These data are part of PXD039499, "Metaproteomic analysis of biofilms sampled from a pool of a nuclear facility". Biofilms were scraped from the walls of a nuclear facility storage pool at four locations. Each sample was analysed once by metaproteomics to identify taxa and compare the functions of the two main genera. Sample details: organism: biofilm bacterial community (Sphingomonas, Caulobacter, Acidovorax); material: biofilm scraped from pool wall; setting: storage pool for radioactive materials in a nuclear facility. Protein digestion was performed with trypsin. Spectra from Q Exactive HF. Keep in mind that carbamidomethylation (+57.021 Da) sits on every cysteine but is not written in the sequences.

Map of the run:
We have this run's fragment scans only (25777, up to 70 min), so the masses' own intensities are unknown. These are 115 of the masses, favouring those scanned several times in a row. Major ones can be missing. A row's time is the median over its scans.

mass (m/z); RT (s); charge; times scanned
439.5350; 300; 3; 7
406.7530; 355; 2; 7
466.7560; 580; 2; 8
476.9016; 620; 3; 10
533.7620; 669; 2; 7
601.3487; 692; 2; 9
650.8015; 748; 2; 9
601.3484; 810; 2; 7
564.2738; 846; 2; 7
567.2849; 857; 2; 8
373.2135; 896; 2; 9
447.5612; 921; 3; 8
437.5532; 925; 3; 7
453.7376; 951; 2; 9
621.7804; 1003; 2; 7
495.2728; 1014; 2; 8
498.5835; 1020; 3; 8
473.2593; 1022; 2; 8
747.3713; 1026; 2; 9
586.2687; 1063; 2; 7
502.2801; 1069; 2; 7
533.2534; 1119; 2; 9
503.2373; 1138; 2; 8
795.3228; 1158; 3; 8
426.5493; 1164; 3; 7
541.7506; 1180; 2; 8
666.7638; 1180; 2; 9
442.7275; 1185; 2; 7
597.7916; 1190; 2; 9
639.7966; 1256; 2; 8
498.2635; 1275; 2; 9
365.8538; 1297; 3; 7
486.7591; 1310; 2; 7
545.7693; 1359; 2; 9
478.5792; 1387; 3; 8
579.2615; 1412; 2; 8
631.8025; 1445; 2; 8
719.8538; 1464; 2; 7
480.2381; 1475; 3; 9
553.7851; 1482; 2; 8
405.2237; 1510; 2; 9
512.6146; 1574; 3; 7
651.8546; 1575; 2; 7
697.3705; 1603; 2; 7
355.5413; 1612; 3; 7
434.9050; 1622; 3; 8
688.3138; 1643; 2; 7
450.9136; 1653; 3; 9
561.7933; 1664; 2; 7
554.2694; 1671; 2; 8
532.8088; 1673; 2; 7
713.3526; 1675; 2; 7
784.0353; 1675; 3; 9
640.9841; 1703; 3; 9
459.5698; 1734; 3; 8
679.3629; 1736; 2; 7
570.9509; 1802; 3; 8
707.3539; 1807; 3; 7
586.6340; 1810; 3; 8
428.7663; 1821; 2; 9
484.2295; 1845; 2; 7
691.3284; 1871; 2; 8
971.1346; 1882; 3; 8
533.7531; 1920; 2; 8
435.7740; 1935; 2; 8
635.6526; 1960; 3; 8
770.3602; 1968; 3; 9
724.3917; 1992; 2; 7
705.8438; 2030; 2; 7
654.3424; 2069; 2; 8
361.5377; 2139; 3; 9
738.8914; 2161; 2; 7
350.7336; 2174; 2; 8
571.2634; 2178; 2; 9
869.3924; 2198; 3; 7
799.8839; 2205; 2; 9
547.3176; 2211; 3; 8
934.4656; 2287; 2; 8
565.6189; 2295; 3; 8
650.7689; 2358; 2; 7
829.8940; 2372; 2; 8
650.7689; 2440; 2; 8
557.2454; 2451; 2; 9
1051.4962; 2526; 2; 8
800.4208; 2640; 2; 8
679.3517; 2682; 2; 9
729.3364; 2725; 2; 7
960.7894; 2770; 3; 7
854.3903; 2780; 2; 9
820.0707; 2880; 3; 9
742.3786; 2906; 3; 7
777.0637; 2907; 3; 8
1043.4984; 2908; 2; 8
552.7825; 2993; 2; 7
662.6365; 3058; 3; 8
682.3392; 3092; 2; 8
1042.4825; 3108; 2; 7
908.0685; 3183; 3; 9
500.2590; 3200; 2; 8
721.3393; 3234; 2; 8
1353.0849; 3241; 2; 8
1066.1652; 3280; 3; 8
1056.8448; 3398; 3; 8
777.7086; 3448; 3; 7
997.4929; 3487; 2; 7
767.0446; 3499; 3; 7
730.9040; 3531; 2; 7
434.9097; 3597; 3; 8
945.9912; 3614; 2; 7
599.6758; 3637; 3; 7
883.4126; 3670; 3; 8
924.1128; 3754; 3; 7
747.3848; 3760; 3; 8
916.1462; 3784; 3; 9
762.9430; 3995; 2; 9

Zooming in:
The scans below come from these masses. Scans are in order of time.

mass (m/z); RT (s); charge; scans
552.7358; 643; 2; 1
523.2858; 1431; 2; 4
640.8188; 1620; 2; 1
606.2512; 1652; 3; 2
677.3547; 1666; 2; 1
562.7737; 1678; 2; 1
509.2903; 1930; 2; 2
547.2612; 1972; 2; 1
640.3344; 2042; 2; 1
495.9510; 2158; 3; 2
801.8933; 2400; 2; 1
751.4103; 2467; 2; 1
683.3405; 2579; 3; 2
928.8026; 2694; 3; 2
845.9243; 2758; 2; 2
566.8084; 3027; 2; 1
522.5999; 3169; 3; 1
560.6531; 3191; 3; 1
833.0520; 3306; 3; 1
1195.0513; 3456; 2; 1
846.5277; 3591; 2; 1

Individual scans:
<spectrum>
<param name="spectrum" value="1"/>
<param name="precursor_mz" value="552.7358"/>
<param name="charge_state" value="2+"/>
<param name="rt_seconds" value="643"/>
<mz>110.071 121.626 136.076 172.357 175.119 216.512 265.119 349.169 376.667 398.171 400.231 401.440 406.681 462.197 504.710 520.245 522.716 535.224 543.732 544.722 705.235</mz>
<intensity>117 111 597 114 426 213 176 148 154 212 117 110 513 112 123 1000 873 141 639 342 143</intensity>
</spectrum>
Fragment annotation: none
Potential peptides: no peptide assigned

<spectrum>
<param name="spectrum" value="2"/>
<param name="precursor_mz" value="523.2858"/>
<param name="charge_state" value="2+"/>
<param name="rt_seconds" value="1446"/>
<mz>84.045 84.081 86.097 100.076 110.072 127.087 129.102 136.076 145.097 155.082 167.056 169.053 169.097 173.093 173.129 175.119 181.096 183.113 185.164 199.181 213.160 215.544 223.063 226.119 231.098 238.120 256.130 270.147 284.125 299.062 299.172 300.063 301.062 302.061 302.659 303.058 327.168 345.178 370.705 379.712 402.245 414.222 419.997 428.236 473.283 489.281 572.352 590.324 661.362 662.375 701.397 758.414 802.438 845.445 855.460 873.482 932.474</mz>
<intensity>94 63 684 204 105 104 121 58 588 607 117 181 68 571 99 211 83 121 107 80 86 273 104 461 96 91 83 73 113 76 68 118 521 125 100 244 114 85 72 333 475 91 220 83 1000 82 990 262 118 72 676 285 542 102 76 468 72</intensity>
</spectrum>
Fragment annotation:
y(1)	175.119
y(4)	402.245
y(5)	473.283
y(6)	572.352
y(7)	701.397
y(8)	802.438
y(9)	873.482
b(2)	173.093
b(4)	345.178
y(9)-H2O	855.460
y(9)-H2O(2+)	428.236
b(2)-H2O	155.082
b(3)-H2O	226.119
b(4)-H2O	327.168
a(2)	145.097
internal-TE	231.098
internal-AGGL	299.172
immonium E-H2O	84.045
immonium L/I	86.097
Potential peptides: {"ATATEVAGGLR": 0.99}
Probably mixed in: LSSPATLNSR, 2+, precursor 523.28. Ions: y(4) 489.281, y(5) 590.324, y(6) 661.362, y(7) 758.414, y(8) 845.445

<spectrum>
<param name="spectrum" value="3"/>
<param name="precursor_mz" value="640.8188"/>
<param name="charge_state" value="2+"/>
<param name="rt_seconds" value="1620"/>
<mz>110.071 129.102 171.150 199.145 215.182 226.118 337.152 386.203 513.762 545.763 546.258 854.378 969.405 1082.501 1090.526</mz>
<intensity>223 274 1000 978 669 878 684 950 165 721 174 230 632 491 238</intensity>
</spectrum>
Fragment annotation:
y(8)	854.378
y(9)	969.405
y(10)	1082.501
b(2)	199.145
y(1)-H2O	129.102
a(2)	171.150
Potential peptides: {"VVIDCANGAAYK": 0.90}

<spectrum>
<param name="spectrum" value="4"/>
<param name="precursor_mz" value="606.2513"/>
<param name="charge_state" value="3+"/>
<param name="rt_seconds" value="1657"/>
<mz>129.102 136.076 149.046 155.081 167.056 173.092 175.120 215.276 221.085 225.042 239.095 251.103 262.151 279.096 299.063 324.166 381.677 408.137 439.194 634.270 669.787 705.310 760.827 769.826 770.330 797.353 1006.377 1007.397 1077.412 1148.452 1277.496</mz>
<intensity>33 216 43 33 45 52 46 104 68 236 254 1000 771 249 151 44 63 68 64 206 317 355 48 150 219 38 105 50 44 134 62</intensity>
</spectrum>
Fragment annotation:
y(1)	175.120
y(2)	262.151
y(5)(2+)	324.166
y(6)(2+)	381.677
y(7)(2+)	439.194
y(11)(2+)	634.270
y(12)(2+)	669.787
y(13)(2+)	705.310
y(14)(2+)	769.826
b(2)	279.096
b(3)	408.137
y(14)-H2O(2+)	760.827
a(2)	251.103
immonium Y	136.076
y(14)(2+) isotope	770.330
Potential peptides: {"DYEAAGAFDDDRNDSR": 0.99}

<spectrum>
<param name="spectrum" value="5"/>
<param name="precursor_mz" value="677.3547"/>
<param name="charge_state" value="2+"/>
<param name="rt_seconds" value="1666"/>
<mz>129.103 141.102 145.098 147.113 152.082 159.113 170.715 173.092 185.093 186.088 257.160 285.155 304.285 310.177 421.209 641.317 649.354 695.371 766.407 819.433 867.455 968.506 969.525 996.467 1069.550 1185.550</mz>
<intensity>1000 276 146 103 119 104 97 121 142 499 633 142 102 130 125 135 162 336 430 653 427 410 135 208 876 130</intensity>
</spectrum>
Fragment annotation:
y(1)	147.113
y(2)	310.177
y(6)	695.371
y(7)	766.407
y(8)	867.455
y(9)	968.506
y(10)	1069.550
b(3)	186.088
b(4)	285.155
y(1)-H2O	129.103
y(3)-NH3	421.209
a(4)	257.160
internal-TA-CO	145.098
internal-TA	173.092
Potential peptides: {"GAGVTTTASGLQYK": 0.99}

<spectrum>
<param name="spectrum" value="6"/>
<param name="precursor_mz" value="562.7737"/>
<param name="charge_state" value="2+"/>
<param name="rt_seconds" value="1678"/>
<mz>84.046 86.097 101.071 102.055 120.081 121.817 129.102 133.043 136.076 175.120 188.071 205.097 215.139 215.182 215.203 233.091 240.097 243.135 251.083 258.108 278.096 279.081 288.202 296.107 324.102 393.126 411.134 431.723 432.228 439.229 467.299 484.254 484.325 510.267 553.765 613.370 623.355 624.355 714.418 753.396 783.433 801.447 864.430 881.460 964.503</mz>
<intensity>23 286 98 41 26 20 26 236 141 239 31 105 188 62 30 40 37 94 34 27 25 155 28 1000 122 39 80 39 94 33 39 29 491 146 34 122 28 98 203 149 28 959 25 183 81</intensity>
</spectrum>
Fragment annotation:
y(1)	175.120
y(2)	288.202
y(4)	484.325
y(5)	613.370
y(6)	714.418
y(7)	801.447
y(8)	964.503
b(2)	324.102
b(3)	411.134
y(4)-NH3	467.299
y(7)-H2O	783.433
b(3)-H2O	393.126
a(1)	133.043
a(2)	296.107
parent-H2O(2+)	553.765
immonium E-H2O	84.046
immonium L/I	86.097
immonium E	102.055
immonium Y	136.076
Potential peptides: {"CYSTEPVLR": 0.99}

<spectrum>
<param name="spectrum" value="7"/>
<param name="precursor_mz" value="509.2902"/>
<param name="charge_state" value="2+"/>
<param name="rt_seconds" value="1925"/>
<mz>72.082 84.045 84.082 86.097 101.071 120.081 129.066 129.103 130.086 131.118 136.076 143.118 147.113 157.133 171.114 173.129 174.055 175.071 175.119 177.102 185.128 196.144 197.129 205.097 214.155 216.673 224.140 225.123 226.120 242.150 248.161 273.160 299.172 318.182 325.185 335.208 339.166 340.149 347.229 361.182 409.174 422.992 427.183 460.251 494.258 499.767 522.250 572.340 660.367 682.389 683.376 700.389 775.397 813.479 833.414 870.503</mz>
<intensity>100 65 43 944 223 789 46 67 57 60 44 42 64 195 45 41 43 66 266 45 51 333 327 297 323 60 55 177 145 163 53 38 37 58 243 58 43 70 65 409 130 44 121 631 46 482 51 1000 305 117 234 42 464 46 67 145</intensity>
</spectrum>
Fragment annotation:
y(1)	147.113
y(2)	248.161
y(3)	347.229
y(5)	572.340
y(7)	813.479
y(8)	870.503
b(2)	205.097
b(3)	318.182
y(1)-H2O	129.103
y(1)-NH3	130.086
y(6)-H2O	682.389
y(6)-NH3	683.376
a(2)	177.102
internal-GLQ	299.172
internal-PQV	325.185
immonium V	72.082
immonium Q-NH3	84.045
immonium K-NH3	84.082
immonium L/I	86.097
immonium Q	101.071
immonium F	120.081
Potential peptides: {"FGLQPQVTK": 0.99}
Probably mixed in: QLDSIVGER, 2+, precursor 508.77. Ions: y(1) 175.119, b(2) 242.150, y(3) 361.182, y(4) 460.251, y(6) 660.367, y(7) 775.397

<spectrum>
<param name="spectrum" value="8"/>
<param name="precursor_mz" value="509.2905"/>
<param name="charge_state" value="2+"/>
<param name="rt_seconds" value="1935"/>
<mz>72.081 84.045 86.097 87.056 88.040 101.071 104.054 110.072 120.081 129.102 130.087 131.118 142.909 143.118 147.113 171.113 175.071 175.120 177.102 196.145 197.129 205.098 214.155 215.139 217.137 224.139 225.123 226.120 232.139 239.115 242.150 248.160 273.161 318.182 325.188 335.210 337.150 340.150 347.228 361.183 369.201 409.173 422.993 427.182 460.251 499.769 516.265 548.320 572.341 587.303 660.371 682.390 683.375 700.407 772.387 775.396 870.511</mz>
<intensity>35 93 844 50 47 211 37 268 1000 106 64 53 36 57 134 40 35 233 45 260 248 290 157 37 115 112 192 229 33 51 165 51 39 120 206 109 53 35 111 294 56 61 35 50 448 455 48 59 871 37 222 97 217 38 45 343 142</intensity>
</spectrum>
Same precursor as scan 7 and at about the same time. Shared peaks include scan 7's b(2), b(3), y(1), y(2), y(3), y(5) and y(8).
Fragment annotation:
y(1)	147.113
y(2)	248.160
y(3)	347.228
y(5)	572.341
y(6)	700.407
y(8)	870.511
b(2)	205.098
b(3)	318.182
y(1)-H2O	129.102
y(1)-NH3	130.087
y(6)-H2O	682.390
y(6)-NH3	683.375
a(2)	177.102
internal-GL-CO	143.118
internal-GL	171.113
internal-QP	226.120
internal-PQV	325.188
immonium V	72.081
immonium Q-NH3	84.045
immonium L/I	86.097
immonium Q	101.071
immonium F	120.081
Potential peptides: {"FGLQPQVTK": 0.99}
Probably mixed in: QLDSIVGER, 2+, precursor 508.77. Ions: y(1) 175.120, b(2) 242.150, y(3) 361.183, y(4) 460.251, y(6) 660.371, y(7) 775.396

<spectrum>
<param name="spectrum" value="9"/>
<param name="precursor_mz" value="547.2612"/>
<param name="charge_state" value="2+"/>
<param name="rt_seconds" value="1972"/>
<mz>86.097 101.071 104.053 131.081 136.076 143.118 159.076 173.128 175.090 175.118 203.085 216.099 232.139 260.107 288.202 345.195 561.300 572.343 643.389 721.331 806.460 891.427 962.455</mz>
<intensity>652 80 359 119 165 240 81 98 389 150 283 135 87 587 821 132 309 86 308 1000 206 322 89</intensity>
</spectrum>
Fragment annotation:
y(1)	175.118
y(2)	288.202
y(5)	561.300
y(6)	721.331
y(8)	891.427
y(9)	962.455
b(2)	203.085
b(3)	260.107
a(2)	175.090
internal-GT-CO	131.081
internal-GT	159.076
immonium L/I	86.097
immonium M	104.053
Potential peptides: {"MAGICGTDLR": 0.99}

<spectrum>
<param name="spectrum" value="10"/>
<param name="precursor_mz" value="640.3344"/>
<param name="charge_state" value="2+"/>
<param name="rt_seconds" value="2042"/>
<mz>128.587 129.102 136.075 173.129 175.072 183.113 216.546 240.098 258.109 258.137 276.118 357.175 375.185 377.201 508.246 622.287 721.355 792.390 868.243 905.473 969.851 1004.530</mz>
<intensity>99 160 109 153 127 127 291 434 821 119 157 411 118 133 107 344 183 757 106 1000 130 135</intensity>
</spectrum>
Fragment annotation:
y(3)	377.201
y(4)	508.246
y(5)	622.287
y(6)	721.355
y(7)	792.390
y(8)	905.473
y(9)	1004.530
b(2)	175.072
b(3)	276.118
b(4)	375.185
y(1)-H2O	129.102
b(3)-H2O	258.109
b(4)-H2O	357.175
Potential peptides: {"SSTVIAVNMTEK": 0.99}

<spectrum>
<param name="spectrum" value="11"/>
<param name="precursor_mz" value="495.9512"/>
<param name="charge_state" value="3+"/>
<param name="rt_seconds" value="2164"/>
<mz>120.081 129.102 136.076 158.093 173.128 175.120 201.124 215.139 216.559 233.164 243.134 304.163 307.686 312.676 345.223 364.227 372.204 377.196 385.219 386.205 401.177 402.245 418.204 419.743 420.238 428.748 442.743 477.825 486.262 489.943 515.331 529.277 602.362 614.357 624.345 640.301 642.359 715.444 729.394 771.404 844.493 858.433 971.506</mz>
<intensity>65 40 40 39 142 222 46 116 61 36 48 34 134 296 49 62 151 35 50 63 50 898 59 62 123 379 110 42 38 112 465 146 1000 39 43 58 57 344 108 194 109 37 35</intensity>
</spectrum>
Fragment annotation:
y(1)	175.120
y(3)	345.223
y(4)	402.245
y(5)	515.331
y(6)	602.362
y(7)	715.444
y(8)	844.493
b(3)	401.177
b(4)	529.277
b(5)	642.359
b(6)	771.404
b(6)(2+)	386.205
b(7)(2+)	442.743
b(8)	971.506
b(8)(2+)	486.262
y(1)-NH3	158.093
y(4)-NH3	385.219
b(5)-H2O	624.345
b(5)-H2O(2+)	312.676
b(6)-H2O(2+)	377.196
parent-H2O(3+)	489.943
internal-LS-CO	173.128
internal-LS	201.124
internal-LE-CO	215.139
internal-LE	243.134
Potential peptides: {"ERDKLELSLGGIR": 0.99}

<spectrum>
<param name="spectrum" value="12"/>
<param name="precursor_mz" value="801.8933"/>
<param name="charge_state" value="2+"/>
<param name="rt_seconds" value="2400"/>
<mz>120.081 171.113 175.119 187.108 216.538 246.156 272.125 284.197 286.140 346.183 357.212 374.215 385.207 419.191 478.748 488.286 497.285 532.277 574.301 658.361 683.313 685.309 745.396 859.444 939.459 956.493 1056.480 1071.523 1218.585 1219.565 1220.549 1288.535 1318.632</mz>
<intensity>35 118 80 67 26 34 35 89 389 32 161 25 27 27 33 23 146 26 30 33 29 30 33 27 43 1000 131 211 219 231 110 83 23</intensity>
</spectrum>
Fragment annotation:
y(1)	175.119
y(2)	246.156
y(3)	374.215
y(6)	658.361
y(7)	745.396
y(8)	859.444
y(9)	956.493
y(9)(2+)	478.748
y(10)	1071.523
y(11)	1218.585
b(2)	171.113
b(3)	286.140
b(4)	385.207
b(5)	532.277
y(9)-NH3	939.459
a(4)	357.212
internal-GDV	272.125
internal-GDVF	419.191
immonium F	120.081
Potential peptides: {"LGDVFDPNSGQVQAR": 0.90}

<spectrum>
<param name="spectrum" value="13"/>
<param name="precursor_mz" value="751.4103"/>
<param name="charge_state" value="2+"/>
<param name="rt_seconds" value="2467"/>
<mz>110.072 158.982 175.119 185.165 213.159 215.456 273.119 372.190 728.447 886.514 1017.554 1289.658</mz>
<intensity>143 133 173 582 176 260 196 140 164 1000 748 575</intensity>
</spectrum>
Fragment annotation:
y(1)	175.119
y(7)	728.447
y(9)	886.514
y(10)	1017.554
y(13)	1289.658
b(2)	213.159
a(2)	185.165
internal-SGQ	273.119
internal-VSGQ	372.190
Potential peptides: {"IVSGQMGTAAQLGLR": 0.90}

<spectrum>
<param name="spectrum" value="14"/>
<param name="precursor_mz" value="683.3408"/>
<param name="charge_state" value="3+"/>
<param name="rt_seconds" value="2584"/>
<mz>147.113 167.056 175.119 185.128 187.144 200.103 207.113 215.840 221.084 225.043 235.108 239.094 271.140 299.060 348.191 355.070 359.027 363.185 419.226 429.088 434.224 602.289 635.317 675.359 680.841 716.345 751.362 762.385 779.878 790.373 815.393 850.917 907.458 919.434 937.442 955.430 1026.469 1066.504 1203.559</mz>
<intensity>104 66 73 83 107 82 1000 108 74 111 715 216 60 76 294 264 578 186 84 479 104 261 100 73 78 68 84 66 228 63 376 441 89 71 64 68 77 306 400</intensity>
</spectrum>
Fragment annotation:
y(1)	147.113
y(3)	363.185
y(4)	434.224
y(6)	675.359
y(8)	919.434
y(9)	1066.504
y(10)	1203.559
y(10)(2+)	602.289
y(15)(2+)	779.878
y(16)(2+)	815.393
y(17)(2+)	850.917
y(18)(2+)	907.458
b(2)	235.108
b(3)	348.191
b(4)	419.226
b(15)(2+)	751.362
a(2)	207.113
internal-IA	185.128
internal-AAG	200.103
internal-AAGA	271.140
Potential peptides: {"AYIAAGAAGVHFEDQLASEK": 0.99}

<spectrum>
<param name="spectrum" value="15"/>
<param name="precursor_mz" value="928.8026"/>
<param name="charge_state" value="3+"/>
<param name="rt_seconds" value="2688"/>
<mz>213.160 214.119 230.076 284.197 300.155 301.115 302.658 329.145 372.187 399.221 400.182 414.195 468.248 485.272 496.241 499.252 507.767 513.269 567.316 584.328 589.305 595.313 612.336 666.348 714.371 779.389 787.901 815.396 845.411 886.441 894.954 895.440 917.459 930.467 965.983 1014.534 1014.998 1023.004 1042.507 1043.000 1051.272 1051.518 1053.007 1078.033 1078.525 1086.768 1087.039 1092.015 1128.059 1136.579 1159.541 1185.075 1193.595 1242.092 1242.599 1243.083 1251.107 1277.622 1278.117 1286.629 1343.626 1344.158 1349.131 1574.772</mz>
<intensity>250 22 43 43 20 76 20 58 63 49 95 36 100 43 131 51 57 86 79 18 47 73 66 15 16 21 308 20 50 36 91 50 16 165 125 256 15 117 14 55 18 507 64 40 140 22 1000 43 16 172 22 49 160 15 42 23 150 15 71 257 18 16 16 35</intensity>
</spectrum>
Fragment annotation:
y(4)	589.305
y(6)	815.396
y(7)	886.441
y(8)	1014.534
y(8)(2+)	507.767
y(12)(2+)	714.371
y(13)	1574.772
y(13)(2+)	787.901
y(14)(2+)	845.411
y(15)(2+)	894.954
y(16)(2+)	930.467
y(17)(2+)	965.983
y(18)(2+)	1023.004
y(19)(2+)	1051.518
y(20)(2+)	1087.039
y(21)(2+)	1136.579
y(22)(2+)	1193.595
y(23)(2+)	1251.107
y(24)(2+)	1286.629
b(2)	213.160
b(3)	284.197
b(4)	399.221
b(5)	513.269
b(6)	612.336
y(8)-NH3(2+)	499.252
y(13)-NH3(2+)	779.389
y(19)-H2O(2+)	1042.507
y(19)-NH3(2+)	1043.000
y(20)-H2O(2+)	1078.033
y(20)-NH3(2+)	1078.525
y(21)-NH3(2+)	1128.059
y(22)-NH3(2+)	1185.075
y(23)-H2O(2+)	1242.092
y(23)-NH3(2+)	1242.599
y(24)-H2O(2+)	1277.622
y(24)-NH3(2+)	1278.117
b(5)-NH3	496.241
b(6)-NH3	595.313
b(7)-NH3	666.348
a(5)	485.272
internal-NV	214.119
internal-DN	230.076
internal-LAD	300.155
internal-ADN	301.115
internal-DNV	329.145
internal-ADNV	400.182
Potential peptides: {"VLADNVAGNAAVDFANIDKAPEERER": 0.99}

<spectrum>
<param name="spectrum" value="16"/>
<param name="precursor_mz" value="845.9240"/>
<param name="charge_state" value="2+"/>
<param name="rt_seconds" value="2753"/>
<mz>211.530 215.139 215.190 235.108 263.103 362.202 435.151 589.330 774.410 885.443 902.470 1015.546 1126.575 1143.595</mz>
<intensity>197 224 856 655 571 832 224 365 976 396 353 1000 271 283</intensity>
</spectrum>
Fragment annotation:
y(3)	362.202
y(6)	589.330
y(8)	774.410
y(9)	902.470
y(10)	1015.546
b(2)	263.103
b(4)	435.151
y(9)-NH3	885.443
y(11)-NH3	1126.575
a(2)	235.108
Potential peptides: {"DFDGLQLQGQAGVSQK": 0.99}

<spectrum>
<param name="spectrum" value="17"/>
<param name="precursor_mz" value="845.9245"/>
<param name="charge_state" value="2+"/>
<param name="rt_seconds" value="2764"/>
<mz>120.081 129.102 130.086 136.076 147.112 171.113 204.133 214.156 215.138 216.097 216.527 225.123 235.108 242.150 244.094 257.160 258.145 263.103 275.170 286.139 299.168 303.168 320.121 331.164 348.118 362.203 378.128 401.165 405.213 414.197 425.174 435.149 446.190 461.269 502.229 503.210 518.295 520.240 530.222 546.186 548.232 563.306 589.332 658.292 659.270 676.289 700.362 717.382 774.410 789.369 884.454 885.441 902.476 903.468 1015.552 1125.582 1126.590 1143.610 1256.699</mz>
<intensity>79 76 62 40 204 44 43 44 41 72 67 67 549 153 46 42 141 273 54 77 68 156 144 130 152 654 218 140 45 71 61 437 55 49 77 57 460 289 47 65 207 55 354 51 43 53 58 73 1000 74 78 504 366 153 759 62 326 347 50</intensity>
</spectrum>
The same precursor as scan 16 and at about the same time. Shared peaks include scan 16's b(2), b(4), y(3), y(6), y(8), y(9) and y(10).
Fragment annotation:
y(1)	147.112
y(2)	275.170
y(3)	362.203
y(4)	461.269
y(5)	518.295
y(6)	589.332
y(7)	717.382
y(8)	774.410
y(9)	902.476
y(10)	1015.552
y(11)	1143.610
y(12)	1256.699
b(2)	263.103
b(3)	378.128
b(4)	435.149
b(5)	548.232
b(6)	676.289
b(7)	789.369
y(1)-H2O	129.102
y(1)-NH3	130.086
y(2)-H2O	257.160
y(2)-NH3	258.145
y(7)-NH3	700.362
y(9)-H2O	884.454
y(9)-NH3	885.441
y(11)-H2O	1125.582
y(11)-NH3	1126.590
y(11)-H2O(2+)	563.306
b(5)-H2O	530.222
b(6)-H2O	658.292
b(6)-NH3	659.270
a(2)	235.108
a(5)	520.240
internal-GL	171.113
internal-LQ-CO	214.156
internal-SQ	216.097
internal-LQ	242.150
internal-DGL	286.139
internal-GLQ	299.168
internal-FDG	320.121
internal-DGLQ	414.197
immonium F	120.081
Potential peptides: {"DFDGLQLQGQAGVSQK": 0.99}

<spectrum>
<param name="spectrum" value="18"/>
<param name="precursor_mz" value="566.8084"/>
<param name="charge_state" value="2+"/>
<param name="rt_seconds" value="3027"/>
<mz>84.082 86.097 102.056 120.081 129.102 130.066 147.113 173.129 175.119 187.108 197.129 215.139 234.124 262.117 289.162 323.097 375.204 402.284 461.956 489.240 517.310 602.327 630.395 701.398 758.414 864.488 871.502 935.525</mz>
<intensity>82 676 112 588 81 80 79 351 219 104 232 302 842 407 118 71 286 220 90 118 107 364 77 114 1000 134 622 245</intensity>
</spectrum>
Fragment annotation:
y(1)	175.119
y(2)	289.162
y(4)	489.240
y(5)	602.327
y(6)	701.398
y(7)	758.414
y(8)	871.502
b(2)	262.117
b(3)	375.204
a(2)	234.124
immonium L/I	86.097
immonium E	102.056
immonium F	120.081
Potential peptides: {"NFLGVLAENR": 0.99}

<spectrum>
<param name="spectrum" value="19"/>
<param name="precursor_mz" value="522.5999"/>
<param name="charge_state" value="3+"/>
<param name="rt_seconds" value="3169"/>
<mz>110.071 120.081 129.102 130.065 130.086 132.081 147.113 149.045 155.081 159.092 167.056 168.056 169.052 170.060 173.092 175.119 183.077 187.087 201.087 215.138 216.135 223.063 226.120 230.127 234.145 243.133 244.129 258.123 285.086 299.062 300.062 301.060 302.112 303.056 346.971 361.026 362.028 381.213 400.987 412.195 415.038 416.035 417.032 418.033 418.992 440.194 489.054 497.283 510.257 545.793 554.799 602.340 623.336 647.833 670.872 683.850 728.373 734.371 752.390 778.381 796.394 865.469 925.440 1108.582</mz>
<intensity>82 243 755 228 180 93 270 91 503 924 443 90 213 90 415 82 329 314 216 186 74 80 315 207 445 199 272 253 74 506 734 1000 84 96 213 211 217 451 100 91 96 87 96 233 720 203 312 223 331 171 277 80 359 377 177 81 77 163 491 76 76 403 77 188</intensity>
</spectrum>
Fragment annotation:
y(1)	147.113
y(2)	234.145
y(3)	381.213
y(4)	510.257
y(5)	623.336
y(6)	752.390
y(7)	865.469
y(8)(2+)	497.283
y(9)	1108.582
y(9)(2+)	554.799
y(10)(2+)	647.833
b(2)	201.087
y(1)-H2O	129.102
y(1)-NH3	130.086
y(2)-H2O	216.135
y(6)-H2O	734.371
y(9)-H2O(2+)	545.793
b(2)-H2O	183.077
b(4)-H2O	440.194
b(7)-H2O	796.394
b(8)-H2O	925.440
a(2)	173.092
a(3)	244.129
internal-LE-CO	215.138
internal-AW-CO	230.127
internal-LE	243.133
internal-AW	258.123
internal-WD	302.112
immonium F	120.081
immonium W	159.092
Potential peptides: {"EAAWDKLELEFSK": 0.99}

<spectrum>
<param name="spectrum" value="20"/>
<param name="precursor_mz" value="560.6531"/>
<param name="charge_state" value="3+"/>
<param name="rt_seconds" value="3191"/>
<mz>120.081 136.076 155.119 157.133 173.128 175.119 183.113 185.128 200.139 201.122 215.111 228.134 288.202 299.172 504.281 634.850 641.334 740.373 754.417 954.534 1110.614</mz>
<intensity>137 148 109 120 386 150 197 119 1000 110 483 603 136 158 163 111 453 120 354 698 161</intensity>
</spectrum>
Fragment annotation:
y(1)	175.119
y(2)	288.202
y(4)	504.281
y(5)	641.334
y(6)	754.417
y(8)	954.534
y(10)	1110.614
y(12)(2+)	634.850
b(2)	228.134
b(3)	299.172
a(2)	200.139
internal-LA-CO	157.133
internal-LS-CO	173.128
internal-LS-H2O	183.113
internal-LA	185.128
internal-LS	201.122
Potential peptides: {"NLALSAGVSLLHSEIR": 0.99}

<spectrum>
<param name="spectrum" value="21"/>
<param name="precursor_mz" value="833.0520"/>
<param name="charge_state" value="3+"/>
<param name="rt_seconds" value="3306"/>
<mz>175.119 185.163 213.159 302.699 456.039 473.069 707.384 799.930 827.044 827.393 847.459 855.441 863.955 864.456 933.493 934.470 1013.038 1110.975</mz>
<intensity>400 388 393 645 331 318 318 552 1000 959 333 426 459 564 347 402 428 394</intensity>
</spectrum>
Fragment annotation: none
Potential peptides: no peptide assigned

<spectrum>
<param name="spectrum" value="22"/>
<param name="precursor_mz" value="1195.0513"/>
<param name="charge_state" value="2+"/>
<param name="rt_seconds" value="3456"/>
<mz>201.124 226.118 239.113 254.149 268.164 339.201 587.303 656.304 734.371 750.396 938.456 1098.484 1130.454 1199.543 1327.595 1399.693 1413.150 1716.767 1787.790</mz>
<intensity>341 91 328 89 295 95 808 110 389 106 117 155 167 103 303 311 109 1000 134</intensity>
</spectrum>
Fragment annotation:
y(5)	587.303
y(6)	734.371
y(8)	938.456
y(9)	1098.484
y(10)	1199.543
y(12)	1327.595
y(15)	1716.767
y(16)	1787.790
b(3)-H2O	268.164
b(4)-H2O	339.201
b(7)-NH3	656.304
Potential peptides: {"ATIANMAPEYGATCGFFPIDDK": 0.90}

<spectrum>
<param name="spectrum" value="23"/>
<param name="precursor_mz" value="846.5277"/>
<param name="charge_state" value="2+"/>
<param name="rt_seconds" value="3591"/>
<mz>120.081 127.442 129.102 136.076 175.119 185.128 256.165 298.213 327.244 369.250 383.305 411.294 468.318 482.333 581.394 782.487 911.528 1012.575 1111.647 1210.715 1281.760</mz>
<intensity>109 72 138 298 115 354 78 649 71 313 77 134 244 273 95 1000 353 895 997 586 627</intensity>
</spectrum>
Fragment annotation:
y(1)	175.119
y(8)	782.487
y(9)	911.528
y(10)	1012.575
y(11)	1111.647
y(12)	1210.715
y(13)	1281.760
b(2)	185.128
b(3)	298.213
b(4)	411.294
b(5)	482.333
Potential peptides: {"ALLIAVVTEPVALGAVR": 0.99}

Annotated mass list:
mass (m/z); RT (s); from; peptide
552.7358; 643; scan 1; unassigned
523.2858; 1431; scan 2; ATATEVAGGLR
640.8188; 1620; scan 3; VVIDCANGAAYK
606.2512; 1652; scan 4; DYEAAGAFDDDRNDSR
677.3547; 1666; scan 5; GAGVTTTASGLQYK
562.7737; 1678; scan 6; CYSTEPVLR
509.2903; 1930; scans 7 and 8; FGLQPQVTK
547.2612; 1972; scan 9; MAGICGTDLR
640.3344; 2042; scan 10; SSTVIAVNMTEK
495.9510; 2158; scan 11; ERDKLELSLGGIR
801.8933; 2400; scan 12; LGDVFDPNSGQVQAR
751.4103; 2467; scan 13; IVSGQMGTAAQLGLR
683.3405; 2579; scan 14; AYIAAGAAGVHFEDQLASEK
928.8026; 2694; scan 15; VLADNVAGNAAVDFANIDKAPEERER
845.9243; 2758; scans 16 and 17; DFDGLQLQGQAGVSQK
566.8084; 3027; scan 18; NFLGVLAENR
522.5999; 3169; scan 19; EAAWDKLELEFSK
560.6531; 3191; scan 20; NLALSAGVSLLHSEIR
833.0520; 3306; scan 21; unassigned
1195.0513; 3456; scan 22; ATIANMAPEYGATCGFFPIDDK
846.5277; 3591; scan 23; ALLIAVVTEPVALGAVR